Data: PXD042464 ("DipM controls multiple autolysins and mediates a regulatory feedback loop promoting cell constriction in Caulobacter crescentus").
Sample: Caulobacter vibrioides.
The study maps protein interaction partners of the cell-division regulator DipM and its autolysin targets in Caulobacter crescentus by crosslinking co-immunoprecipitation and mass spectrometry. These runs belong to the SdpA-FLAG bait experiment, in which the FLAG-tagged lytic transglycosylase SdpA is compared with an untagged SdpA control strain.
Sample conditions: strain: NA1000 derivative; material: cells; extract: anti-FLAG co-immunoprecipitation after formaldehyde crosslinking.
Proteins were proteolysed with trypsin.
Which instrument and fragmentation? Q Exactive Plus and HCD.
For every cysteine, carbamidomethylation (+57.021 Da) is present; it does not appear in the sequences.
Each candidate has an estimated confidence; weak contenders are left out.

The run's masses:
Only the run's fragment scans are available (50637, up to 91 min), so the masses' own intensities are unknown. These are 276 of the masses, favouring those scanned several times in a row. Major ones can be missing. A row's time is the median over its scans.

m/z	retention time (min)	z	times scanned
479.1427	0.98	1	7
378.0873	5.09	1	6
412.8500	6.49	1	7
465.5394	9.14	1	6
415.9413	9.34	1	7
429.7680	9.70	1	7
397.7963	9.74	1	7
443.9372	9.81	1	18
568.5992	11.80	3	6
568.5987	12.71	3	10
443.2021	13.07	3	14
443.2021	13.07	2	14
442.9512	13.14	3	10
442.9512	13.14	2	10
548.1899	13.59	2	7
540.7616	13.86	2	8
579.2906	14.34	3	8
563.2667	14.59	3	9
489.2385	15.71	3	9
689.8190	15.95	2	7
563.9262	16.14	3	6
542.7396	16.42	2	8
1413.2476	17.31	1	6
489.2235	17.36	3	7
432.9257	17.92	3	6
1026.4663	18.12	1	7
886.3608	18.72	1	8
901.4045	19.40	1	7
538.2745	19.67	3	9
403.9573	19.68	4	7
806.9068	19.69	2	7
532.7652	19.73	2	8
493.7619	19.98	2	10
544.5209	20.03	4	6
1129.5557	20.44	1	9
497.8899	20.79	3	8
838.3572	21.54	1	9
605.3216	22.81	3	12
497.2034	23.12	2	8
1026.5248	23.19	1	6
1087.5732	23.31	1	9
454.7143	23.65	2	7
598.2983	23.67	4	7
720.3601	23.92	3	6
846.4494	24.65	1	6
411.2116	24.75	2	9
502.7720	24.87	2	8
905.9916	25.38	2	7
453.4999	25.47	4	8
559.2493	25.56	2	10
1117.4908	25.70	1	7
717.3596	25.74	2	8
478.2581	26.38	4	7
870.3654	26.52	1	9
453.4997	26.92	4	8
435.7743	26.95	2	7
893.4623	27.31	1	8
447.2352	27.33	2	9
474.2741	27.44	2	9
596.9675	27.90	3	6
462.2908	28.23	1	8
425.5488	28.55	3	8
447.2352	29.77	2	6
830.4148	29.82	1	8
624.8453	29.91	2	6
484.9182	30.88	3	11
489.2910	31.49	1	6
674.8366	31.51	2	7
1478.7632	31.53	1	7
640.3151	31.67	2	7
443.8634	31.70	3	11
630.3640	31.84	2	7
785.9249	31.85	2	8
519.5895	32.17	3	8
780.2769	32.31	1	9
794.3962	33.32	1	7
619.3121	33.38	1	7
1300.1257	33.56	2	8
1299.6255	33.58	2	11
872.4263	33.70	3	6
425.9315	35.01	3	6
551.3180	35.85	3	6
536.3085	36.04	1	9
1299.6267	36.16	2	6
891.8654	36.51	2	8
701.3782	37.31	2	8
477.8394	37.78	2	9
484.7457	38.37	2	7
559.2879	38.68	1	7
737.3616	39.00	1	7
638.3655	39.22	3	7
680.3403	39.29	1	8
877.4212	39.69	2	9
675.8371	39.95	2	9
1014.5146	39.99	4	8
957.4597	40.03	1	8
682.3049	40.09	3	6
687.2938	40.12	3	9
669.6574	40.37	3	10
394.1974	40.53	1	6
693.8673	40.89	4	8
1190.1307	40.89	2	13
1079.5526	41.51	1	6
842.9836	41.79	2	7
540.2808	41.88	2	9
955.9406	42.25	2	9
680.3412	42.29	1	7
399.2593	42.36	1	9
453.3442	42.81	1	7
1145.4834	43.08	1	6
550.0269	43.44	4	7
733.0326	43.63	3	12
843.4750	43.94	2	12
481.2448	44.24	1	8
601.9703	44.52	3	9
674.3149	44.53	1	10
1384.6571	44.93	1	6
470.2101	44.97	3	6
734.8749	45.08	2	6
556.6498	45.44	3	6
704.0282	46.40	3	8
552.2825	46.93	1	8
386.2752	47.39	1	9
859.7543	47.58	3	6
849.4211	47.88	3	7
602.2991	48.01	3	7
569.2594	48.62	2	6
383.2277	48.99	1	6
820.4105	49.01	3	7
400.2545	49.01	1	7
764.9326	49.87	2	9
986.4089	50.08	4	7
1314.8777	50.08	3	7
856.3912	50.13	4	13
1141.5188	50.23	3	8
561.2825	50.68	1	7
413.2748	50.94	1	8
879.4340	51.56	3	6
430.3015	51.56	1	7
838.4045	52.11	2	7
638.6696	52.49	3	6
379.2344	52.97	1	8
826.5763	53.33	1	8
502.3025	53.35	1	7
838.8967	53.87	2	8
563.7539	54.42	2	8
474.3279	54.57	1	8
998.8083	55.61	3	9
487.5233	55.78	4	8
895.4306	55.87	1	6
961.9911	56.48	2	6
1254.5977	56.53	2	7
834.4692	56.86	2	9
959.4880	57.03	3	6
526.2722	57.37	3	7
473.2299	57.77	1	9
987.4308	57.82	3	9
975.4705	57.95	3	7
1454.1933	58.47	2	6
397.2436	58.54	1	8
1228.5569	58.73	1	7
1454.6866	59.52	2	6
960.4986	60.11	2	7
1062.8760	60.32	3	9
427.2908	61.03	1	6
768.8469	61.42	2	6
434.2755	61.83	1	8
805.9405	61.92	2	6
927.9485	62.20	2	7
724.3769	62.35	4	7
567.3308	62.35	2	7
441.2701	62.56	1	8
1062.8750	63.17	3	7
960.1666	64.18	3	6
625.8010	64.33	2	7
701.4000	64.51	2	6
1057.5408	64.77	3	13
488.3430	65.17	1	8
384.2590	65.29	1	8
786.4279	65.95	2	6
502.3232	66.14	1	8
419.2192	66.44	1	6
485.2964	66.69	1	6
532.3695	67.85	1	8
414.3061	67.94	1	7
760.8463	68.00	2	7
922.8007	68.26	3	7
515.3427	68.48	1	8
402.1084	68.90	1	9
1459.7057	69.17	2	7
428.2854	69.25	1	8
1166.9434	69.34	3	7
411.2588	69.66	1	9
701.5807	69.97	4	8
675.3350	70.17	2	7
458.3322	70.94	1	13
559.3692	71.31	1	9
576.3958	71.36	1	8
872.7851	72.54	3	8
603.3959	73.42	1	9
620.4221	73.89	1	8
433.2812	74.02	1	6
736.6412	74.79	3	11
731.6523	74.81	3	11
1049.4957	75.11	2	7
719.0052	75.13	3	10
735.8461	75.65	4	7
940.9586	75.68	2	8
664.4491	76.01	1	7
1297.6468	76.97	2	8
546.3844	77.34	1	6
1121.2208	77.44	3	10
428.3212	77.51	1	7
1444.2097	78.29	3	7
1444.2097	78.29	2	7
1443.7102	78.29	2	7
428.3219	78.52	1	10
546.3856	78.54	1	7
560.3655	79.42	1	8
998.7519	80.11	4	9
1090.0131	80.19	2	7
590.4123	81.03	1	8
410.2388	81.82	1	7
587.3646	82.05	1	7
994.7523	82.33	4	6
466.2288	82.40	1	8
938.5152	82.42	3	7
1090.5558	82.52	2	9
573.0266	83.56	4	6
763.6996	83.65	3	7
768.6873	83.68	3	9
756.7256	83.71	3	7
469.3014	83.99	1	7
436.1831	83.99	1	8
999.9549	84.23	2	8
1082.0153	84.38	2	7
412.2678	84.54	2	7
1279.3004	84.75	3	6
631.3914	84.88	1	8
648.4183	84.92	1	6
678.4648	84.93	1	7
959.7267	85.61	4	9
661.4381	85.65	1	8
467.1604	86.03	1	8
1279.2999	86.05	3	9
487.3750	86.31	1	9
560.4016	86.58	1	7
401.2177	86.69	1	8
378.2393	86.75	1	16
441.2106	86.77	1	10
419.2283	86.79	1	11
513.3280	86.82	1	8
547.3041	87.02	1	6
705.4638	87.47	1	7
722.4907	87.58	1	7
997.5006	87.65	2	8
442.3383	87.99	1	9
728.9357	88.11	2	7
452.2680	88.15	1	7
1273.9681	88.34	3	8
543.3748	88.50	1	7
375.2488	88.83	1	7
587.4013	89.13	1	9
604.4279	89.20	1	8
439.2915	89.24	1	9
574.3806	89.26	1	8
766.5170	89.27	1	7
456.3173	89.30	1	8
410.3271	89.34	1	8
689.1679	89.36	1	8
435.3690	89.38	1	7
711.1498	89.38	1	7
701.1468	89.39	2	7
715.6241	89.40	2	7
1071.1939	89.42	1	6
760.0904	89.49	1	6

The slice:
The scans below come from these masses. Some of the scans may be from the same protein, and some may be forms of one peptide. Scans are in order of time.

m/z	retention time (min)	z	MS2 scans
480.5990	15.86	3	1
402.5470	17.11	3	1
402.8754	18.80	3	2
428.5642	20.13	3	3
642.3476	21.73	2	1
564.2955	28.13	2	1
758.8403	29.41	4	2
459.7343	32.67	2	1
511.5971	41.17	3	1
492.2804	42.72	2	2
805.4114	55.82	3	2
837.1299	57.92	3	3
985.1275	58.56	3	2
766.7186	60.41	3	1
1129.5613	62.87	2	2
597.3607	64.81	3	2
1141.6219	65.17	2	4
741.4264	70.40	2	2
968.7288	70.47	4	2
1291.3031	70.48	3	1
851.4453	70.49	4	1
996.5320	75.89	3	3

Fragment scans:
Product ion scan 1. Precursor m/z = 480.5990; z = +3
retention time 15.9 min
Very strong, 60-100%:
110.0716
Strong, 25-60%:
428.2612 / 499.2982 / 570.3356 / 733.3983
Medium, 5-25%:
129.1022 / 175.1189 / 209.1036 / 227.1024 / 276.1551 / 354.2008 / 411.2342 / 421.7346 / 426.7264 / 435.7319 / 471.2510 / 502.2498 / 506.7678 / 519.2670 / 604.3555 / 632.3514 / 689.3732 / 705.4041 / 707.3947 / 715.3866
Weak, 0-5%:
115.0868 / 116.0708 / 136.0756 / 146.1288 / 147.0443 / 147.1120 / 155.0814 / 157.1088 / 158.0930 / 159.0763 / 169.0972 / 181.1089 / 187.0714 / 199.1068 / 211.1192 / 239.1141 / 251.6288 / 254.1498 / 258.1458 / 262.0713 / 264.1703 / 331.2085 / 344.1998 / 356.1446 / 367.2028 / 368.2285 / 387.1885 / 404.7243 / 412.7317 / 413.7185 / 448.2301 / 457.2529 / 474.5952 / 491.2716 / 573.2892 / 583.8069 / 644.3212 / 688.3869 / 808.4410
Possible peptides:
1) RAYGALTHAAPGVR, 99%
Protein: 5-methyltetrahydropteroyltriglutamate--homocysteine methyltransferase (metE, Q9AAW1)
Labelled peaks: 110.07 (imm H), 136.08 (imm Y), 155.08 (int(PG)), 157.11 (y1-H2O), 158.09 (y1-NH3), 169.10 (int(AP)), 175.12 (y1), 181.11 (int(HA-CO)), 209.10 (int(HA)), 211.12 (b2-NH3), 239.11 (int(TH)), 254.15 (int(PGV)), 331.21 (y3), 354.20 (y7++), 367.20 (b7++), 404.72 (y8++), 411.23 (y4-NH3), 426.73 (b8-H2O++), 428.26 (y4), 435.73 (b8++), 448.23 (b4), 471.25 (b9++), 474.60 (parent-H2O+++), 491.27 (a5), 499.30 (y5), 506.77 (b10++), 519.27 (b5), 570.34 (y6), 583.81 (b12++), 604.36 (a6), 632.35 (b6), 705.40 (a7), 707.39 (y7), 715.39 (b7-H2O), 733.40 (b7), 808.44 (y8)

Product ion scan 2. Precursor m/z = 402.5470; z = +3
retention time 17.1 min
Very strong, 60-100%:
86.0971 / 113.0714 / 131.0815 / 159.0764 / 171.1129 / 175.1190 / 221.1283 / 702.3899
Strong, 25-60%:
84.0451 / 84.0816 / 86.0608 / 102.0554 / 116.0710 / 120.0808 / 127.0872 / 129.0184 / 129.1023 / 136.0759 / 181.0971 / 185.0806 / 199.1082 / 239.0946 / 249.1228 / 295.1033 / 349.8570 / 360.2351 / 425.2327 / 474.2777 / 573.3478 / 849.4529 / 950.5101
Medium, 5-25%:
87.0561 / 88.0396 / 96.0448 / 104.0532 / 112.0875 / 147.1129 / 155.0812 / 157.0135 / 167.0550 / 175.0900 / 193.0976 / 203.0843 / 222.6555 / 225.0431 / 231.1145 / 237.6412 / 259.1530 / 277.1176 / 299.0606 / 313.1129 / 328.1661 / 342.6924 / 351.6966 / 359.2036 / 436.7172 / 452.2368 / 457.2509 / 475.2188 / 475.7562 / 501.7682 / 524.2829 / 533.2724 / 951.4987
Possible peptides:
1) GTPTFEVNGKR, 99%
Protein: Thiol:disulfide interchange protein dsbA (CCNA_00379, A0A0H3C562)
Labelled peaks: 84.05 (imm E-H2O), 84.08 (imm K-NH3), 87.06 (imm N), 102.06 (imm E), 112.09 (imm R-NH3), 120.08 (imm F), 131.08 (a2), 159.08 (b2), 175.12 (y1), 237.64 (y4++), 342.69 (y6-H2O++), 349.86 (y9+++), 351.70 (y6++), 360.24 (y3), 425.23 (y7++), 457.25 (y4-NH3), 474.28 (y4), 475.22 (int(PTFE)), 475.76 (y8++), 524.28 (y9++), 573.35 (y5), 702.39 (y6), 849.45 (y7), 950.51 (y8)

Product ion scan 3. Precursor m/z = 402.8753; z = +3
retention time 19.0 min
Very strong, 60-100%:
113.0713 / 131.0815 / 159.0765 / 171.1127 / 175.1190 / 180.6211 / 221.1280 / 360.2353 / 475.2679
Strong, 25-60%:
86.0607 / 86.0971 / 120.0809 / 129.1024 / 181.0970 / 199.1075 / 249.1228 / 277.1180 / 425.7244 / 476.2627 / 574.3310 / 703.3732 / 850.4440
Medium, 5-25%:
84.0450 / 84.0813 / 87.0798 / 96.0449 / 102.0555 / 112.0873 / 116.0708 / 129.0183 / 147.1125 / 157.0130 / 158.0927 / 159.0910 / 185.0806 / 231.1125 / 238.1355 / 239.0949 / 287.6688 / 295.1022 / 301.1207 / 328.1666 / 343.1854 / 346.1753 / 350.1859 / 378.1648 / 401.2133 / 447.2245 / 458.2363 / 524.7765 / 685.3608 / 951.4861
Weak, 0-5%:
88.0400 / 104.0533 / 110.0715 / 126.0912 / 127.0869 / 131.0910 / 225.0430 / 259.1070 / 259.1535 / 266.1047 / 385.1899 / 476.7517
Relative to scan 2, the neutral mass is about 0.98 Da heavier. The peaks in common include scan 2's b2, y1 and y3. Shifted by that mass, divided by the ion's charge: scan 2's y4++ to 238.14, y5 to 574.33, y6 to 703.37, y7 to 850.44, y7++ to 425.72.
Possible peptides:
1) GTPTFEVN[Deamidated]GKR, 99%
Protein: Thiol:disulfide interchange protein dsbA (CCNA_00379, A0A0H3C562)
Labelled peaks: 84.05 (imm E-H2O), 84.08 (imm K-NH3), 102.06 (imm E), 112.09 (imm R-NH3), 120.08 (imm F), 131.08 (a2), 158.09 (y1-NH3), 159.08 (b2), 171.11 (int(TP-CO)), 175.12 (y1), 180.62 (y3++), 181.10 (int(TP-H2O)), 199.11 (int(TP)), 221.13 (int(TF-CO)), 231.11 (int(TF-H2O)), 238.14 (y4++), 249.12 (int(TF)), 259.11 (int(FE-H2O)), 277.12 (int(FE)), 287.67 (y5++), 328.17 (int(PTF-H2O)), 343.19 (y6-H2O++), 346.18 (int(PTF)), 350.19 (y9+++), 360.24 (y3), 378.16 (int(TFE)), 425.72 (y7++), 447.22 (int(TPTF)), 458.24 (y4-NH3), 524.78 (y9++), 574.33 (y5), 685.36 (y6-H2O), 703.37 (y6), 850.44 (y7), 951.49 (y8)

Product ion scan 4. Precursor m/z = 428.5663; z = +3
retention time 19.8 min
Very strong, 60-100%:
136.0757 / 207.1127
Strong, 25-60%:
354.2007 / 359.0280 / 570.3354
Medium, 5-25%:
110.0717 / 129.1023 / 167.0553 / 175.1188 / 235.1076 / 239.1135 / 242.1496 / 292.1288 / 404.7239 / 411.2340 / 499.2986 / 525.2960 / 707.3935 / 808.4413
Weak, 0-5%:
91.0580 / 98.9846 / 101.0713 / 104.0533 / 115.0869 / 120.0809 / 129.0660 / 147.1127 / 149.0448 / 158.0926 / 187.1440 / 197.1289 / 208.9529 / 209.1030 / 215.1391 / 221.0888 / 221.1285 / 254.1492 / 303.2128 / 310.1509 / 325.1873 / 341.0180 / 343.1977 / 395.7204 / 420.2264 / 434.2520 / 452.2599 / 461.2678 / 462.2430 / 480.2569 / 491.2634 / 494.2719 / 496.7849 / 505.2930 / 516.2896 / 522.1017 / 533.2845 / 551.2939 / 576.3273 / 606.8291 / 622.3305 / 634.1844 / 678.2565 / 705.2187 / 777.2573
Against scan 1, this peptide measures about 156.10 Da lighter. Recurring here: that scan's y1, y5, y6, y7, y7++, y8 and y8++. Moved by the same mass: scan 1's b4 to 292.13 (b3 here).
Possible peptides:
1) AYGALTHAAPGVR, 99%
Protein: 5-methyltetrahydropteroyltriglutamate--homocysteine methyltransferase (metE, Q9AAW1)
Labelled peaks: 101.07 (int(GA-CO)), 110.07 (imm H), 129.07 (int(GA)), 136.08 (imm Y), 158.09 (y1-NH3), 175.12 (y1), 187.14 (int(LT-CO)), 197.13 (int(LT-H2O)), 207.11 (a2), 209.10 (int(HA)), 215.14 (int(LT)), 235.11 (b2), 239.11 (int(TH)), 242.15 (int(GAL)), 254.15 (int(PGV)), 292.13 (b3), 310.15 (int(THA)), 325.19 (int(APGV)), 343.20 (int(GALT)), 354.20 (y7++), 395.72 (y8-H2O++), 404.72 (y8++), 411.23 (y4-NH3), 452.26 (y9-H2O++), 461.27 (y9++), 496.78 (y10++), 499.30 (y5), 516.29 (y11-H2O++), 525.30 (y11++), 570.34 (y6), 606.83 (y12++), 707.39 (y7), 808.44 (y8)

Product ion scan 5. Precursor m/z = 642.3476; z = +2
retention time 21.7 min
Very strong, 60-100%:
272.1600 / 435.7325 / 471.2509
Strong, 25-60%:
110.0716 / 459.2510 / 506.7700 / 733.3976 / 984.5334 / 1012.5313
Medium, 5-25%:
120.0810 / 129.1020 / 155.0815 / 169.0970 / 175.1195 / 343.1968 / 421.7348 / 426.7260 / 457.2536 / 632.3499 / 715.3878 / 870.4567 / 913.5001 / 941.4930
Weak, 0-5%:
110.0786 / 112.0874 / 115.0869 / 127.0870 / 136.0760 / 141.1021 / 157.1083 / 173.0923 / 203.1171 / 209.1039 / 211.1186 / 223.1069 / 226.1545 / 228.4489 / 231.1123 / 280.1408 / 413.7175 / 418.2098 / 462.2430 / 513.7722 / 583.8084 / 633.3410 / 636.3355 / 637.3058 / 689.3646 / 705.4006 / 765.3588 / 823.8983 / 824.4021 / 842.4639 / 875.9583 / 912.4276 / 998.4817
Relative to scan 1, the neutral mass is about 156.09 Da lighter. Recurring here: scan 1's b6, b7, b8++, b9++, b10++ and b12++. Shifted by that mass: that scan's y4 to 272.16 (y3 here), y5 to 343.20 (y4 here).
Possible peptides:
1) RAYGALTHAAPGV, 99%
Protein: 5-methyltetrahydropteroyltriglutamate--homocysteine methyltransferase (metE, Q9AAW1)
Labelled peaks: 110.07 (imm H), 112.09 (imm R-NH3), 127.09 (int(PG-CO)), 136.08 (imm Y), 141.10 (int(AP-CO)), 155.08 (int(PG)), 169.10 (int(AP)), 209.10 (int(HA)), 211.12 (b2-NH3), 272.16 (y3), 280.14 (int(HAA)), 343.20 (y4), 426.73 (b8-H2O++), 435.73 (b8++), 462.24 (b9-H2O++), 471.25 (b9++), 506.77 (b10++), 583.81 (b12++), 632.35 (b6), 633.34 (parent-H2O++), 705.40 (a7), 715.39 (b7-H2O), 733.40 (b7), 842.46 (a8), 870.46 (b8), 913.50 (a9), 941.49 (b9), 984.53 (a10), 1012.53 (b10)

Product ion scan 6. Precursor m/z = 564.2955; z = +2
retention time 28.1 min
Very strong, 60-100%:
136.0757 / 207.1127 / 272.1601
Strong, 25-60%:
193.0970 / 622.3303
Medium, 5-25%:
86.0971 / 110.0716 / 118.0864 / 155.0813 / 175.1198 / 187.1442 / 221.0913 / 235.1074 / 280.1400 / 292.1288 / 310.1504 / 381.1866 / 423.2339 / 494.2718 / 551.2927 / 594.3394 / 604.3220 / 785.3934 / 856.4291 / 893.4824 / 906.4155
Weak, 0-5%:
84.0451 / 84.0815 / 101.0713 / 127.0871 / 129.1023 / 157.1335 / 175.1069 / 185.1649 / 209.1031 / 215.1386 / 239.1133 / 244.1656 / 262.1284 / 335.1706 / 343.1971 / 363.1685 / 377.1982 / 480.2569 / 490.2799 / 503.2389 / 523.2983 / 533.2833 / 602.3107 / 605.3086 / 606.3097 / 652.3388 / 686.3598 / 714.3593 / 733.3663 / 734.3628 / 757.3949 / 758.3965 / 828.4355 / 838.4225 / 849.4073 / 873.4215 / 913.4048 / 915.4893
Against scan 4, the neutral mass is about 156.10 Da lighter. The peaks in common include that scan's b2 and b3. Moved by the same mass: that scan's y5 to 343.20 (y4 here), y7 to 551.29 (y6 here), y8 to 652.34 (y7 here).
Possible peptides:
1) AYGALTHAAPGV, 99%
Protein: 5-methyltetrahydropteroyltriglutamate--homocysteine methyltransferase (metE, Q9AAW1)
Labelled peaks: 86.10 (imm L/I), 110.07 (imm H), 118.09 (y1), 127.09 (int(PG-CO)), 136.08 (imm Y), 155.08 (int(PG)), 175.11 (y2), 187.14 (int(LT-CO)), 193.10 (int(YG-CO)), 207.11 (a2), 209.10 (int(HA)), 215.14 (int(LT)), 221.09 (int(YG)), 235.11 (b2), 239.11 (int(TH)), 272.16 (y3), 280.14 (int(HAA)), 292.13 (b3), 310.15 (int(THA)), 335.17 (a4), 343.20 (y4), 363.17 (b4), 381.19 (int(THAA)), 423.23 (int(ALTH)), 551.29 (y6), 652.34 (y7), 686.36 (a7), 714.36 (b7), 757.39 (a8), 785.39 (b8), 828.44 (a9), 838.42 (b9-H2O), 856.43 (b9), 893.48 (y10)

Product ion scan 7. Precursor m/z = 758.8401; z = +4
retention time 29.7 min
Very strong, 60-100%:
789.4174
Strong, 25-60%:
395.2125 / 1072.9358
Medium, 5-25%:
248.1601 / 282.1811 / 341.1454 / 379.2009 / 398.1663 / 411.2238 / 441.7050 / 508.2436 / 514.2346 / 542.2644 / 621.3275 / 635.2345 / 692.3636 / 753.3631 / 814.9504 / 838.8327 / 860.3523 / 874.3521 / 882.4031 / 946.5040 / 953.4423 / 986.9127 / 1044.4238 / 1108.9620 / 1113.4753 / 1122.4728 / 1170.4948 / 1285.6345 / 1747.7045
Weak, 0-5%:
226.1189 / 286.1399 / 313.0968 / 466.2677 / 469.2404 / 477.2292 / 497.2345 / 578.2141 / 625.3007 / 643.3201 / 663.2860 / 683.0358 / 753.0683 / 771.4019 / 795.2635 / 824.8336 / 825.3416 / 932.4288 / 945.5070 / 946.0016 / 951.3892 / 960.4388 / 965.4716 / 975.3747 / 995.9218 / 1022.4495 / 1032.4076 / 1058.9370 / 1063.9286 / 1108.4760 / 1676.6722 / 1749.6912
Possible peptides:
1) GDQGRPAAEACGP[Oxidation]GCGHAPGADGVPALEMT[Dehydrated]K, 15%
2) GDQGRPAAEACGPGCGHAP[Oxidation]GADGVPALEMT[Dehydrated]K, 15%
The doubt is over which residue is modified.
Protein: 5-methyltetrahydropteroyltriglutamate--homocysteine methyltransferase (metE, Q9AAW1), if the peptide is right
Labelled peaks (best match): 226.12 (int(APG)), 282.18 (int(PAL)), 341.15 (int(PGAD)), 398.17 (int(PGADG)), 411.22 (int(PALE)), 441.71 (b9++), 477.23 (b10++), 497.23 (int(PGADGV)), 514.23 (b5), 542.26 (int(PALEM)), 625.30 (int(PALEMT[Dehydrated])), 753.36 (b8), 771.40 (y7), 838.83 (b17-H2O++), 874.35 (b18-H2O++), 882.40 (b9), 951.39 (b20-H2O++), 953.44 (b10), 960.44 (y20++), 986.91 (b21-H2O++), 995.92 (b21++), 1044.42 (b22-H2O++), 1072.94 (b23-H2O++), 1113.48 (b11), 1122.47 (b24-H2O++), 1170.49 (b12), 1676.67 (b17-H2O), 1747.70 (b18-H2O)

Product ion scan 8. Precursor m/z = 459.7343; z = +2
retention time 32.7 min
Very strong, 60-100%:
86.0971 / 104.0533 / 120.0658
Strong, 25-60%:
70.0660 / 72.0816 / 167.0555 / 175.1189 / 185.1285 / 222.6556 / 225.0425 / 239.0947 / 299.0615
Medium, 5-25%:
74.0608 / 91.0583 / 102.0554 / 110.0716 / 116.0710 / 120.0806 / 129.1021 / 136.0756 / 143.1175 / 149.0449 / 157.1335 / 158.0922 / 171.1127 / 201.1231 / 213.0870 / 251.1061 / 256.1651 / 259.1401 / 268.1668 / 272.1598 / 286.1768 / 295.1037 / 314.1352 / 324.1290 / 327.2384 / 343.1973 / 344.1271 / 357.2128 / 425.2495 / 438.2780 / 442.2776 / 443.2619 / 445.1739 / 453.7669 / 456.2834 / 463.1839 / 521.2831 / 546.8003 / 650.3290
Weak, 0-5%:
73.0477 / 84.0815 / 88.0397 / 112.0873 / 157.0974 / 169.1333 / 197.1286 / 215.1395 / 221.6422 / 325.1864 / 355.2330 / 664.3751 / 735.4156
Possible peptides:
1) LAAVTPDMT, 99%
Protein: 5-methyltetrahydropteroyltriglutamate--homocysteine methyltransferase (metE, Q9AAW1)
Labelled peaks: 70.07 (imm P), 72.08 (imm V), 74.06 (imm T), 86.10 (imm L/I), 88.04 (imm D), 102.06 (y1-H2O), 104.05 (imm M), 120.07 (y1), 143.12 (int(AV-CO)), 157.13 (a2), 171.11 (int(AV)), 185.13 (b2), 201.12 (int(VT)), 213.09 (int(PD)), 251.11 (y2), 256.17 (b3), 272.16 (int(AVT)), 314.14 (int(TPD)), 327.24 (a4), 343.20 (int(AAVT)), 344.13 (int(PDM)), 355.23 (b4), 438.28 (b5-H2O), 445.17 (y4-H2O), 456.28 (b5), 463.18 (y4)

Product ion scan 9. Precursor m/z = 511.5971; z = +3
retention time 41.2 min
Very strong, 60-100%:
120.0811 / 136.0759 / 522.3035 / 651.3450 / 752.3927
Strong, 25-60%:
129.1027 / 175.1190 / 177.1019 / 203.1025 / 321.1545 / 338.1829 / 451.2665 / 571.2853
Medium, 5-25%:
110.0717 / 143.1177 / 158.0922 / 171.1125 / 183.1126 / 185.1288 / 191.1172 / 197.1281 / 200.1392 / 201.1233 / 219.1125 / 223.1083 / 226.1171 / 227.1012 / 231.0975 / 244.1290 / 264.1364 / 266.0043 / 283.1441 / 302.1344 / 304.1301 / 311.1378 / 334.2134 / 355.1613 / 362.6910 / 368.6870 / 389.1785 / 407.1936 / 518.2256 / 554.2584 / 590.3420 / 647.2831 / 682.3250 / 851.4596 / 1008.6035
Possible peptides:
1) DKYFQVTEALYR, 99%
Protein: Thiol:disulfide interchange protein dsbA (CCNA_00379, A0A0H3C562)
Labelled peaks: 120.08 (imm F), 136.08 (imm Y), 158.09 (y1-NH3), 175.12 (y1), 183.11 (int(VT-H2O)), 185.13 (int(AL)), 201.12 (int(VT)), 203.10 (int(TE-CO)), 226.12 (b2-H2O), 227.10 (b2-NH3), 231.10 (int(TE)), 244.13 (b2), 283.14 (int(YF-CO)), 302.13 (int(TEA)), 311.14 (int(YF)), 321.15 (y2-NH3), 338.18 (y2), 389.18 (b3-H2O), 407.19 (b3), 451.27 (y3), 522.30 (y4), 554.26 (b4), 651.35 (y5), 682.33 (b5), 752.39 (y6), 851.46 (y7)

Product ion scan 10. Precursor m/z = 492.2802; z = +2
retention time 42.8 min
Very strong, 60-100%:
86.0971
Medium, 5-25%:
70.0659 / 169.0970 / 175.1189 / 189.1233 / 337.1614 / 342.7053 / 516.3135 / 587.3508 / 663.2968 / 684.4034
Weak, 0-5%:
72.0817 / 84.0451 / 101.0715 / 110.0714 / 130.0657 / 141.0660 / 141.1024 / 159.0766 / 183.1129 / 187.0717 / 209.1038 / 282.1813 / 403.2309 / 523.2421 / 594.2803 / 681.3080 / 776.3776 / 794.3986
Possible peptides:
1) ADLPALLDR, 99%
Protein: 5-methyltetrahydropteroyltriglutamate--homocysteine methyltransferase (metE, Q9AAW1)
Labelled peaks: 70.07 (imm P), 86.10 (imm L/I), 141.10 (int(PA-CO)), 159.08 (a2), 169.10 (int(PA)), 175.12 (y1), 187.07 (b2), 282.18 (int(LPA)), 342.71 (y6++), 403.23 (y3), 516.31 (y4), 587.35 (y5), 684.40 (y6)
Looks chimeric with: AHQWASLLG, 2+, precursor 491.76. Ions: 189.12 (y2), 209.10 (b2), 337.16 (b3), 523.24 (b4), 594.28 (b5), 681.31 (b6), 794.40 (b7)

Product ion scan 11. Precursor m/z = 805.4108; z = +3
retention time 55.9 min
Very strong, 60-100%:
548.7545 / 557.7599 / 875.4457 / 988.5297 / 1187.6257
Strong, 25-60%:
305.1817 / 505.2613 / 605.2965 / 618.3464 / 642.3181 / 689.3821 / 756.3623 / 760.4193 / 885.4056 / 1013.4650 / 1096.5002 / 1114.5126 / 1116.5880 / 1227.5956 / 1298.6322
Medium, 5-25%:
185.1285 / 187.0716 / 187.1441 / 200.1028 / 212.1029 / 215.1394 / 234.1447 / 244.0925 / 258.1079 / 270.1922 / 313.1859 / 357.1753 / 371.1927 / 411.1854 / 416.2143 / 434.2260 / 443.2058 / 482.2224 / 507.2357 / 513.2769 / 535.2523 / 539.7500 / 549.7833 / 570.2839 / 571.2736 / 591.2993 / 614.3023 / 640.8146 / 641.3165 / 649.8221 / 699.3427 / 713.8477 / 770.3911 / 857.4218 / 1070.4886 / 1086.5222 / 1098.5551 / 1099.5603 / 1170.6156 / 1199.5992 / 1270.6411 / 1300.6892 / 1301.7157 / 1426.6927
Possible peptides:
1) RLGGEEGGEQTLAQLDAAIAEASK, 99%
Protein: Thiol:disulfide interchange protein dsbA (CCNA_00379, A0A0H3C562)
Labelled peaks: 185.13 (int(LA)), 187.07 (int(GE)), 187.14 (int(TL-CO)), 200.10 (int(AQ)), 215.14 (int(TL)), 234.14 (y2), 244.09 (int(GGE)), 258.11 (int(EQ)), 270.19 (b2), 305.18 (y3), 313.19 (int(LAQ)), 357.18 (int(QLD)), 371.19 (int(LDAA)), 416.21 (y4-H2O), 434.23 (y4), 443.21 (b9++), 505.26 (y5), 507.24 (b10++), 513.28 (b5), 548.75 (b11-H2O++), 557.76 (b11++), 605.30 (b12-H2O++), 614.30 (b12++), 618.35 (y6), 640.81 (b13-H2O++), 641.32 (b13-H2O++ 13C), 642.32 (b6), 649.82 (b13++), 689.38 (y7), 699.34 (b7), 713.85 (b14++), 756.36 (b8), 760.42 (y8), 770.39 (b15++), 875.45 (y9), 885.41 (b9), 988.53 (y10), 1013.47 (b10), 1086.52 (a11), 1096.50 (b11-H2O), 1099.56 (y11-NH3), 1114.51 (b11), 1116.59 (y11), 1187.63 (y12), 1199.60 (a12), 1227.60 (b12), 1270.64 (a13), 1298.63 (b13), 1426.69 (b14)

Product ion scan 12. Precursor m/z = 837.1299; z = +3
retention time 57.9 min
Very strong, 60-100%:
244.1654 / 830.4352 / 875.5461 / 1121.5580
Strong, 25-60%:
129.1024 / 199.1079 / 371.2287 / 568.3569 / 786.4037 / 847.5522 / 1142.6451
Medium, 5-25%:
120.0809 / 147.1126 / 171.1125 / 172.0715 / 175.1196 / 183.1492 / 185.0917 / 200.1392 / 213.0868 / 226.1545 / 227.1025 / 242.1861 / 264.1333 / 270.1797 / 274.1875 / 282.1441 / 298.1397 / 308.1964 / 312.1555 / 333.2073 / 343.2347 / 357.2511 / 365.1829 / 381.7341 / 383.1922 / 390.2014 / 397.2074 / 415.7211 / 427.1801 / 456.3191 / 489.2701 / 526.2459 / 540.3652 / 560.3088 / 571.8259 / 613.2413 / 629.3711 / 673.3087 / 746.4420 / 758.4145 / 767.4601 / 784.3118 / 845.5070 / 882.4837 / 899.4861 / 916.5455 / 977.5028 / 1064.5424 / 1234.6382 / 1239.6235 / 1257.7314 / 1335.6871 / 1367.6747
Possible peptides:
1) ARLNLPPLPTTTIGSFPQTTEVR, 99%
Protein: 5-methyltetrahydropteroyltriglutamate--homocysteine methyltransferase (metE, Q9AAW1)
Labelled peaks: 120.08 (imm F), 175.12 (y1), 274.19 (y2), 308.20 (int(LPP)), 333.21 (b6++), 381.73 (b7++), 415.72 (y7++), 568.36 (b5), 629.37 (b12-H2O++), 830.44 (y7), 847.55 (a8), 875.55 (b8), 977.50 (y8), 1064.54 (y9), 1121.56 (y10), 1234.64 (y11), 1257.73 (b12-H2O), 1335.69 (y12)
Looks chimeric with: IKITPDVDADGNQPEAVEFLIPK, 3+, precursor 837.11. Ions: 147.11 (y1), 242.19 (b2), 244.17 (y2), 357.25 (y3), 456.32 (b4), 746.44 (y6), 767.46 (b7), 845.51 (y7), 916.55 (y8), 1142.65 (y10), 1239.62 (b12), 1367.67 (b13)

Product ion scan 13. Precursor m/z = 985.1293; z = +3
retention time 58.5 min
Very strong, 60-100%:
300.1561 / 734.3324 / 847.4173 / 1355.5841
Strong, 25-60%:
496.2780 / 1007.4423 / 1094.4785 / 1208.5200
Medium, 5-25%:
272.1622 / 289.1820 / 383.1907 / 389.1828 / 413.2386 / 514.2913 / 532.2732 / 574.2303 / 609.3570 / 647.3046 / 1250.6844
Possible peptides:
1) GELLTIAQAAGMNEAQFNSCLSDENAAK, 90%
Protein: Thiol:disulfide interchange protein dsbA (CCNA_00379, A0A0H3C562)
Labelled peaks: 272.16 (a3), 289.18 (y3), 300.16 (b3), 413.24 (b4), 496.28 (b5-H2O), 514.29 (b5), 532.27 (y5), 609.36 (b6-H2O), 647.30 (y6), 734.33 (y7), 847.42 (y8), 1007.44 (y9), 1094.48 (y10), 1208.52 (y11), 1355.58 (y12)

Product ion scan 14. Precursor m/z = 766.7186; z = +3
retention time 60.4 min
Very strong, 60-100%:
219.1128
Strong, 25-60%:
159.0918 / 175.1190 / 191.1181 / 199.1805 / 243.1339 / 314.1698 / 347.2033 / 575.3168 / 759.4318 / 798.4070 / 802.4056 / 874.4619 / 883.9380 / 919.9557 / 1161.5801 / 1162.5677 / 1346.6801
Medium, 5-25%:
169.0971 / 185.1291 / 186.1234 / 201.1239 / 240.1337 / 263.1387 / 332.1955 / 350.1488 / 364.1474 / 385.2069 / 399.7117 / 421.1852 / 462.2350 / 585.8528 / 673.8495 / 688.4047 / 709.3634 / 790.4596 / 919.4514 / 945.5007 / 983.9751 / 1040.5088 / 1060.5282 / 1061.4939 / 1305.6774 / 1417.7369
Possible peptides:
1) FALEAYWAGKTDADALLDTAR, 99%
Protein: 5-methyltetrahydropteroyltriglutamate--homocysteine methyltransferase (metE, Q9AAW1)
Labelled peaks: 159.09 (imm W), 175.12 (y1), 185.13 (int(AL)), 186.12 (int(GK)), 191.12 (a2), 219.11 (b2), 243.13 (int(LE)), 314.17 (int(ALE)), 332.20 (b3), 347.20 (y3), 350.15 (int(YW)), 364.15 (int(EAY)), 385.21 (int(ALEA)), 421.19 (int(AYW)), 462.24 (y4), 575.32 (y5), 673.85 (y13++), 688.40 (y6), 709.36 (y14++), 759.43 (y7), 802.41 (y15++), 874.46 (y8), 883.94 (y16++), 919.45 (y17++), 945.50 (y9), 983.98 (y18++), 1040.51 (y19++), 1060.53 (y10), 1161.58 (y11), 1346.68 (y13), 1417.74 (y14)

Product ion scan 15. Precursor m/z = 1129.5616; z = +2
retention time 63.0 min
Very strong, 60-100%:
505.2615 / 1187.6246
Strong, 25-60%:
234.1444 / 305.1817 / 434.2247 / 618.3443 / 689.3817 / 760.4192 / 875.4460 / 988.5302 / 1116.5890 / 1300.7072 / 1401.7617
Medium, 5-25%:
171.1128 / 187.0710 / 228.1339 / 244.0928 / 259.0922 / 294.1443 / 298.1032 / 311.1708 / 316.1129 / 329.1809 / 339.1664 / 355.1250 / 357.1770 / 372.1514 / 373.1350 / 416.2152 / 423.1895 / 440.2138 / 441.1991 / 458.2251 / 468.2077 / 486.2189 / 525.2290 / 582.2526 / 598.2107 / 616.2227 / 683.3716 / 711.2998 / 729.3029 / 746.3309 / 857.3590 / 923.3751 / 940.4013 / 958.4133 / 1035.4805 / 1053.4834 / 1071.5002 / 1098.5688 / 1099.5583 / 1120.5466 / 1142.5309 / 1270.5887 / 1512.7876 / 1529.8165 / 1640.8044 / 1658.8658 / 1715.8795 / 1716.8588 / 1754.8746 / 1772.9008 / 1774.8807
Relative to scan 11, this peptide measures about 156.10 Da lighter. Shared peaks include that scan's y5, y6, y7, y8, y9, y10, y11 and y12. Moved by the same mass: that scan's b5 to 357.18 (b4 here), b6 to 486.22 (b5 here), b9 to 729.30 (b8 here), b10 to 857.36 (b9 here), b11 to 958.41 (b10 here).
Possible peptides:
1) LGGEEGGEQTLAQLDAAIAEASK, 99%
Protein: Thiol:disulfide interchange protein dsbA (CCNA_00379, A0A0H3C562)
Labelled peaks: 171.11 (b2), 187.07 (int(GE)), 228.13 (b3), 234.14 (y2), 244.09 (int(GGE)), 259.09 (int(EE)), 298.10 (int(GEE-H2O)), 305.18 (y3), 316.11 (int(GEE)), 329.18 (a4), 339.17 (b4-H2O), 357.18 (b4), 372.15 (int(GGEQ)), 373.14 (int(GGEE)), 416.22 (y4-H2O), 434.22 (y4), 458.23 (a5), 468.21 (b5-H2O), 486.22 (b5), 505.26 (y5), 525.23 (b6-H2O), 582.25 (b7-H2O), 618.34 (y6), 689.38 (y7), 711.30 (b8-H2O), 729.30 (b8), 760.42 (y8), 857.36 (b9), 875.45 (y9), 940.40 (b10-H2O), 958.41 (b10), 988.53 (y10), 1053.48 (b11-H2O), 1071.50 (b11), 1098.57 (y11-H2O), 1099.56 (y11-NH3), 1116.59 (y11), 1120.55 (parent-H2O++), 1142.53 (b12), 1187.62 (y12), 1270.59 (b13), 1300.71 (y13), 1401.76 (y14), 1512.79 (y15-NH3), 1529.82 (y15), 1658.87 (y16), 1715.88 (y17), 1772.90 (y18)

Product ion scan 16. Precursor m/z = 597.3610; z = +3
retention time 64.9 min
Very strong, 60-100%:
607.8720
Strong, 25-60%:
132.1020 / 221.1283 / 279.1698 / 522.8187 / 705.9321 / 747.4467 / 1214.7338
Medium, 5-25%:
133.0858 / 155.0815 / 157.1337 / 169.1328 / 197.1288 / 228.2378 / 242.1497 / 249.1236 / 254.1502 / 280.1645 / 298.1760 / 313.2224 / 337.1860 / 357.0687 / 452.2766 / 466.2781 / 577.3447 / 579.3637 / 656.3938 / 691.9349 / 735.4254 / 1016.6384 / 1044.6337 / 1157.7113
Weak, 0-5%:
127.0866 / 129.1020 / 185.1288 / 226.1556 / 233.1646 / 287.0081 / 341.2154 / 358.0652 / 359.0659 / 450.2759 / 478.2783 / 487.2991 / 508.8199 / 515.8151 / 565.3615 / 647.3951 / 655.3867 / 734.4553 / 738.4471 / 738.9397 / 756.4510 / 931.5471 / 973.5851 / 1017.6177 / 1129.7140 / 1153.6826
Possible peptides:
1) ALGVHTRPVLLGPVTFL, 99%
Protein: 5-methyltetrahydropteroyltriglutamate--homocysteine methyltransferase (metE, Q9AAW1)
Labelled peaks: 127.09 (int(GP-CO)), 132.10 (y1), 155.08 (int(GP)), 157.13 (a2), 169.13 (int(PV-CO)), 185.13 (b2), 197.13 (int(PV)), 221.13 (int(TF-CO)), 242.15 (b3), 249.12 (int(TF)), 254.15 (int(GPV)), 279.17 (y2), 280.16 (int(PVT-H2O)), 298.18 (int(PVT)), 313.22 (a4), 341.22 (b4), 466.28 (b9++), 478.28 (b5), 522.82 (b10++), 579.36 (b11++), 607.87 (b12++), 647.40 (b13-H2O++), 656.39 (b13++), 705.93 (b14++), 735.43 (b7), 747.45 (b15-H2O++), 756.45 (b15++), 931.55 (b9), 1016.64 (a10), 1044.63 (b10), 1129.71 (a11), 1157.71 (b11), 1214.73 (b12)

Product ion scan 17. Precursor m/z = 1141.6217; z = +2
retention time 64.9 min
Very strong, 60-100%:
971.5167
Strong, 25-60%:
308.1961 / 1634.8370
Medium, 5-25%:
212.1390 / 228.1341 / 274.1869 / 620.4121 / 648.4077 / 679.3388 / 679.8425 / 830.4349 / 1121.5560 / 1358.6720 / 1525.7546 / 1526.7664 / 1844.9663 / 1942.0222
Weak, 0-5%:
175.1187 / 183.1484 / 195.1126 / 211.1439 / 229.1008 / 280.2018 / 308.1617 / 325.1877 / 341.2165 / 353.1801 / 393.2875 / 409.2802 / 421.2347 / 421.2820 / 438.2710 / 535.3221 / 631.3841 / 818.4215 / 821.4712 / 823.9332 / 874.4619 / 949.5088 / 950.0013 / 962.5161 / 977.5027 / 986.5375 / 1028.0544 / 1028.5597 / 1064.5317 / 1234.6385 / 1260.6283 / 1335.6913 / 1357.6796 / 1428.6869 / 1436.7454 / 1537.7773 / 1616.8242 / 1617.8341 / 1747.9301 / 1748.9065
Relative to scan 12, this peptide measures about 227.14 Da lighter. Shared peaks include scan 12's y1, y2, y7, y8, y9, y10, y11 and y12. Moved by the same mass: scan 12's b5 to 341.22 (b3 here), b8 to 648.41 (b6 here).
Possible peptides:
1) LNLPPLPTTTIGSFPQTTEVR, 99%
Protein: 5-methyltetrahydropteroyltriglutamate--homocysteine methyltransferase (metE, Q9AAW1)
Labelled peaks: 175.12 (y1), 183.15 (int(LP-CO)), 195.11 (int(PP)), 211.14 (int(LP)), 228.13 (b2), 274.19 (y2), 308.20 (int(LPP)), 325.19 (int(NLP)), 341.22 (b3), 421.28 (int(LPPL)), 438.27 (b4), 535.32 (b5), 620.41 (a6), 631.38 (b6-NH3), 648.41 (b6), 830.43 (y7), 874.46 (y16++), 962.52 (y18-H2O++), 971.52 (y18++), 977.50 (y8), 1028.05 (y19++), 1064.53 (y9), 1121.56 (y10), 1234.64 (y11), 1335.69 (y12), 1436.75 (y13), 1537.78 (y14), 1616.82 (y15-H2O), 1617.83 (y15-H2O 13C), 1634.84 (y15), 1747.93 (y16), 1844.97 (y17), 1942.02 (y18)

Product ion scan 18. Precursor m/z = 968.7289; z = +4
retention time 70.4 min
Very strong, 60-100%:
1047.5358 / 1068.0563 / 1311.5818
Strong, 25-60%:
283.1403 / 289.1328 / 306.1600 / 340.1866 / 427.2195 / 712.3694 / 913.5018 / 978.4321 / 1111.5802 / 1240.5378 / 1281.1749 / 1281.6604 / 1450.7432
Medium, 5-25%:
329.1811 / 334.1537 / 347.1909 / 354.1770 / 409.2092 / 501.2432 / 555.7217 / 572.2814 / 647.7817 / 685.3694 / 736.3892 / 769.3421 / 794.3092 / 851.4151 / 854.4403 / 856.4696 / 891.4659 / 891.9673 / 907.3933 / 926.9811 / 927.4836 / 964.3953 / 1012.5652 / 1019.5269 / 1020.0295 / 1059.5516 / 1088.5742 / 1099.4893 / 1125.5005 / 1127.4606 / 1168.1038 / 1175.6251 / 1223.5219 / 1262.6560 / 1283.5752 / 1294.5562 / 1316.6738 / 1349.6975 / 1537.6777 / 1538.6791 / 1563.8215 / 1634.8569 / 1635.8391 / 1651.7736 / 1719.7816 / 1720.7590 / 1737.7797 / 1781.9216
Possible peptides:
1) WFDTNYHYLAPELSPGQAFALTSSKPVDEFLEAK, 99%
Protein: 5-methyltetrahydropteroyltriglutamate--homocysteine methyltransferase (metE, Q9AAW1)
Labelled peaks: 283.14 (int(PGQ)), 306.16 (a2), 329.18 (y3-H2O), 334.15 (b2), 340.19 (int(PEL)), 347.19 (y3), 354.18 (int(PGQA)), 427.22 (int(PELS)), 501.24 (int(PGQAF)), 555.72 (b8-NH3++), 572.28 (int(PGQAFA)), 647.78 (b10-NH3++), 712.37 (y20+++), 736.39 (y6), 769.34 (b12++), 851.42 (y7), 854.44 (y24+++), 891.47 (y16++), 891.97 (y16++ 13C), 926.98 (y17++), 927.48 (y17++ 13C), 964.40 (b7), 1019.53 (y19++), 1020.03 (y19++ 13C), 1047.54 (y9), 1059.55 (y20-NH3++), 1068.06 (y20++), 1111.58 (y21++), 1127.46 (b8), 1168.10 (y22++), 1175.63 (y10), 1223.52 (b9-NH3), 1240.54 (b9), 1262.66 (y11), 1281.17 (y24++), 1283.58 (a10), 1294.56 (b10-NH3), 1311.58 (b10), 1316.67 (y25++), 1349.70 (y12), 1450.74 (y13), 1537.68 (b12), 1538.68 (b12 13C), 1563.82 (y14), 1634.86 (y15), 1719.78 (b14-H2O), 1720.76 (b14-NH3), 1737.78 (b14), 1781.92 (y16)

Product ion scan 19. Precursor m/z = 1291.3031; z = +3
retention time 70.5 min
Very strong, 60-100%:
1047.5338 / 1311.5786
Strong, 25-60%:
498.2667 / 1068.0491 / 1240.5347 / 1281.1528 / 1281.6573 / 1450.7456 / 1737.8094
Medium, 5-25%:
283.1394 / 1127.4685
The same neutral mass as scan 18, in a different charge state and at about the same time. The peaks in common include scan 18's b8, b9, b10, b14, y9, y13, y20++ and y24++.
Possible peptides:
1) WFDTNYHYLAPELSPGQAFALTSSKPVDEFLEAK, 60%
Protein: 5-methyltetrahydropteroyltriglutamate--homocysteine methyltransferase (metE, Q9AAW1), if the peptide is right
Labelled peaks: 283.14 (int(PGQ)), 1047.53 (y9), 1068.05 (y20++), 1127.47 (b8), 1240.53 (b9), 1281.15 (y24++), 1281.66 (y24++ 13C), 1311.58 (b10), 1450.75 (y13), 1737.81 (b14)

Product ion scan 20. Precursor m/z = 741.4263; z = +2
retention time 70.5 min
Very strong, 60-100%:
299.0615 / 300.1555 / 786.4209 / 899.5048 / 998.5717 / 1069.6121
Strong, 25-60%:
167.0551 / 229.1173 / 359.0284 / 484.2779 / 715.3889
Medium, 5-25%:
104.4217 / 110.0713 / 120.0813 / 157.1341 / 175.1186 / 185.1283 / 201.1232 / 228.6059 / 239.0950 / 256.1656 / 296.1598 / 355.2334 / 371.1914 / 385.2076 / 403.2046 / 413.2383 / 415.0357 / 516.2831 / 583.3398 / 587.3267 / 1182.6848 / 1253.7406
Possible peptides:
1) VEALAVLAQALNGGR, 99%
Protein: 5-methyltetrahydropteroyltriglutamate--homocysteine methyltransferase (metE, Q9AAW1)
Labelled peaks: 157.13 (int(AL-CO)), 175.12 (y1), 185.13 (int(AL)), 201.12 (a2), 229.12 (b2), 256.17 (int(ALA)), 300.16 (b3), 355.23 (int(ALAV)), 385.21 (int(EALA)), 403.20 (y4), 413.24 (b4), 484.28 (b5), 516.28 (y5), 583.34 (b6), 587.33 (y6), 715.39 (y7), 786.42 (y8), 899.50 (y9), 998.57 (y10), 1069.61 (y11), 1182.68 (y12), 1253.74 (y13)

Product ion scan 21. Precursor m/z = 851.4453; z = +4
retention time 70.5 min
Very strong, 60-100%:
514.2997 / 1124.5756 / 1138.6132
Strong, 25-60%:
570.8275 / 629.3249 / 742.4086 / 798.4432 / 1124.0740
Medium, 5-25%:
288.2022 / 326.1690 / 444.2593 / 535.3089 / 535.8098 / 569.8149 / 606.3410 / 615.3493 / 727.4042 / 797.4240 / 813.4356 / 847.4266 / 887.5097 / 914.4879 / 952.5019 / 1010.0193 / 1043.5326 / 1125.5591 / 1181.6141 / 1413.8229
Possible peptides:
1) GSDRVVLAPSCSLLHTPIDLDLETALDPEIR, 90%
Protein: 5-methyltetrahydropteroyltriglutamate--homocysteine methyltransferase (metE, Q9AAW1)
Labelled peaks: 288.20 (y2), 326.17 (int(PID)), 514.30 (y4), 569.81 (y10-H2O++), 629.32 (y5), 727.40 (b7), 742.41 (y6), 798.44 (b8), 813.44 (y7), 847.43 (b16++), 914.49 (y8), 952.50 (b18++), 1010.02 (b19++), 1043.53 (y9), 1124.07 (b21++), 1124.58 (b21++ 13C), 1138.61 (y10-H2O)

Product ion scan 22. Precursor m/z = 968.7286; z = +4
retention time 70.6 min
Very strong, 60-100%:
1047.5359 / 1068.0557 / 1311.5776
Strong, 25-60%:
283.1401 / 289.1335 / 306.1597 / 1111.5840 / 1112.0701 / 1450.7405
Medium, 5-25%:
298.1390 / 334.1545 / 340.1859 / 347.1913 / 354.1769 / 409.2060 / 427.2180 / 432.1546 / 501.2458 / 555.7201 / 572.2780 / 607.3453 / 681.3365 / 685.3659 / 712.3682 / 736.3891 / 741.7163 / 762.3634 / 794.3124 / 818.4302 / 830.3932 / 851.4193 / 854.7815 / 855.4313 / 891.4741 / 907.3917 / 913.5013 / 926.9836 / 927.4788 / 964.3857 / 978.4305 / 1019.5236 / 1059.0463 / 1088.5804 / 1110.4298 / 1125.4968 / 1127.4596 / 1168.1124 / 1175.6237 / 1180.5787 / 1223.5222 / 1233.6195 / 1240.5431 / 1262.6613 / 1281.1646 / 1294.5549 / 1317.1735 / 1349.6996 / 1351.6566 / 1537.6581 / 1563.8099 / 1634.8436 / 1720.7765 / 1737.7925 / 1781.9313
Same precursor as scan 18 and at about the same time. Shared peaks include scan 18's y16++, y17++, y19++, y20++, y20+++, y21++, y22++ and y24++.
Possible peptides:
1) WFDTNYHYLAPELSPGQAFALTSSKPVDEFLEAK, 99%
Protein: 5-methyltetrahydropteroyltriglutamate--homocysteine methyltransferase (metE, Q9AAW1)
Labelled peaks: 283.14 (int(PGQ)), 298.14 (int(APE)), 306.16 (a2), 334.15 (b2), 340.19 (int(PEL)), 347.19 (y3), 354.18 (int(PGQA)), 427.22 (int(PELS)), 501.25 (int(PGQAF)), 555.72 (b8-NH3++), 607.35 (y5), 712.37 (y20+++), 736.39 (y6), 851.42 (y7), 891.47 (y16++), 926.98 (y17++), 927.48 (y17++ 13C), 964.39 (b7), 1019.52 (y19++), 1047.54 (y9), 1059.05 (y20-H2O++), 1068.06 (y20++), 1110.43 (b8-NH3), 1111.58 (y21++), 1127.46 (b8), 1168.11 (y22++), 1175.62 (y10), 1223.52 (b9-NH3), 1240.54 (b9), 1262.66 (y11), 1281.16 (y24++), 1294.55 (b10-NH3), 1311.58 (b10), 1349.70 (y12), 1450.74 (y13), 1537.66 (b12), 1563.81 (y14), 1634.84 (y15), 1720.78 (b14-NH3), 1737.79 (b14), 1781.93 (y16)

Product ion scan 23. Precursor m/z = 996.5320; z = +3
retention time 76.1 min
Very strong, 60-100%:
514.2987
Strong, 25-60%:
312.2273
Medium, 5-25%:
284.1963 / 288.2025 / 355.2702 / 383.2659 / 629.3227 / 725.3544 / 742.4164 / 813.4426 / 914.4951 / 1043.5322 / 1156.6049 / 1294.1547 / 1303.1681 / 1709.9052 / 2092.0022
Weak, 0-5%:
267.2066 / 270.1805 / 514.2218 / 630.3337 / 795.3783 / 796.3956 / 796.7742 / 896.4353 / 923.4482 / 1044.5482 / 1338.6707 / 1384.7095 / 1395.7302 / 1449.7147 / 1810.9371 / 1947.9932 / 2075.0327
Compared with scan 21, the neutral mass is about 415.18 Da lighter. Recurring here: that scan's y2, y4, y5, y6, y7, y8 and y9. Moved by the same mass: that scan's b7 to 312.23 (b3 here), b8 to 383.27 (b4 here).
Possible peptides:
1) VVLAPSCSLLHTPIDLDLETALDPEIR, 99%
Protein: 5-methyltetrahydropteroyltriglutamate--homocysteine methyltransferase (metE, Q9AAW1)
Labelled peaks: 284.20 (int(VLA)), 288.20 (y2), 312.23 (b3), 355.27 (a4), 383.27 (b4), 514.30 (y4), 629.32 (y5), 742.42 (y6), 796.40 (b8-H2O), 813.44 (y7), 914.50 (y8), 1043.53 (y9), 1156.60 (y10), 1294.15 (y23-H2O++), 1303.17 (y23++), 1338.67 (y24++), 1384.71 (y12), 1709.91 (y15), 1810.94 (y16), 1947.99 (y17)

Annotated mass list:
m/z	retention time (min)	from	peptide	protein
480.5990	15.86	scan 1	RAYGALTHAAPGVR	metE
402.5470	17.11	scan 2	GTPTFEVNGKR	Thiol:disulfide interchange protein dsbA (A0A0H3C562)
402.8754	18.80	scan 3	GTPTFEVN[Deamidated]GKR	Thiol:disulfide interchange protein dsbA (A0A0H3C562)
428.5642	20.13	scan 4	AYGALTHAAPGVR	metE
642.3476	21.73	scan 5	RAYGALTHAAPGV	metE
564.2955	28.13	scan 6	AYGALTHAAPGV	metE
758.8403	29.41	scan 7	GDQGRPAAEACGP[Oxidation]GCGHAPGADGVPALEMT[Dehydrated]K (only a guess)	metE, if the peptide is right
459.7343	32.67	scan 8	LAAVTPDMT	metE
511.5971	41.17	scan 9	DKYFQVTEALYR	Thiol:disulfide interchange protein dsbA (A0A0H3C562)
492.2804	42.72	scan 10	ADLPALLDR	metE
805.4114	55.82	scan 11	RLGGEEGGEQTLAQLDAAIAEASK	Thiol:disulfide interchange protein dsbA (A0A0H3C562)
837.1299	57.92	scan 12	ARLNLPPLPTTTIGSFPQTTEVR	metE
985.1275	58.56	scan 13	GELLTIAQAAGMNEAQFNSCLSDENAAK	Thiol:disulfide interchange protein dsbA (A0A0H3C562)
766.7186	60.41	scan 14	FALEAYWAGKTDADALLDTAR	metE
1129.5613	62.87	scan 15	LGGEEGGEQTLAQLDAAIAEASK	Thiol:disulfide interchange protein dsbA (A0A0H3C562)
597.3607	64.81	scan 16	ALGVHTRPVLLGPVTFL	metE
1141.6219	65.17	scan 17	LNLPPLPTTTIGSFPQTTEVR	metE
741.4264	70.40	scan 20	VEALAVLAQALNGGR	metE
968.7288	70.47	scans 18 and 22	WFDTNYHYLAPELSPGQAFALTSSKPVDEFLEAK	metE
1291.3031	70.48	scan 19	WFDTNYHYLAPELSPGQAFALTSSKPVDEFLEAK (uncertain)	metE, if the peptide is right
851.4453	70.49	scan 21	GSDRVVLAPSCSLLHTPIDLDLETALDPEIR	metE
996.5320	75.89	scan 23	VVLAPSCSLLHTPIDLDLETALDPEIR	metE

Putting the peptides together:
- Scans 1, 4, 5, 6, 8, 10, 12, 14, 16, 17, 18, 20, 21, 22 and 23: 14 peptides of 5-methyltetrahydropteroyltriglutamate--homocysteine methyltransferase (metE, Q9AAW1). These scans cover residues 21-41, 133-183, 242-255, 317-325, 334-364, 374-388, 420-428 and 443-465 of its 777 residues. Scans 7 and 19 may belong here too.
- Scans 2, 3, 9, 11, 13 and 15: 5 peptides of Thiol:disulfide interchange protein dsbA (CCNA_00379, A0A0H3C562). These scans cover residues 104-115, 128-155 and 171-204 of its 204 residues.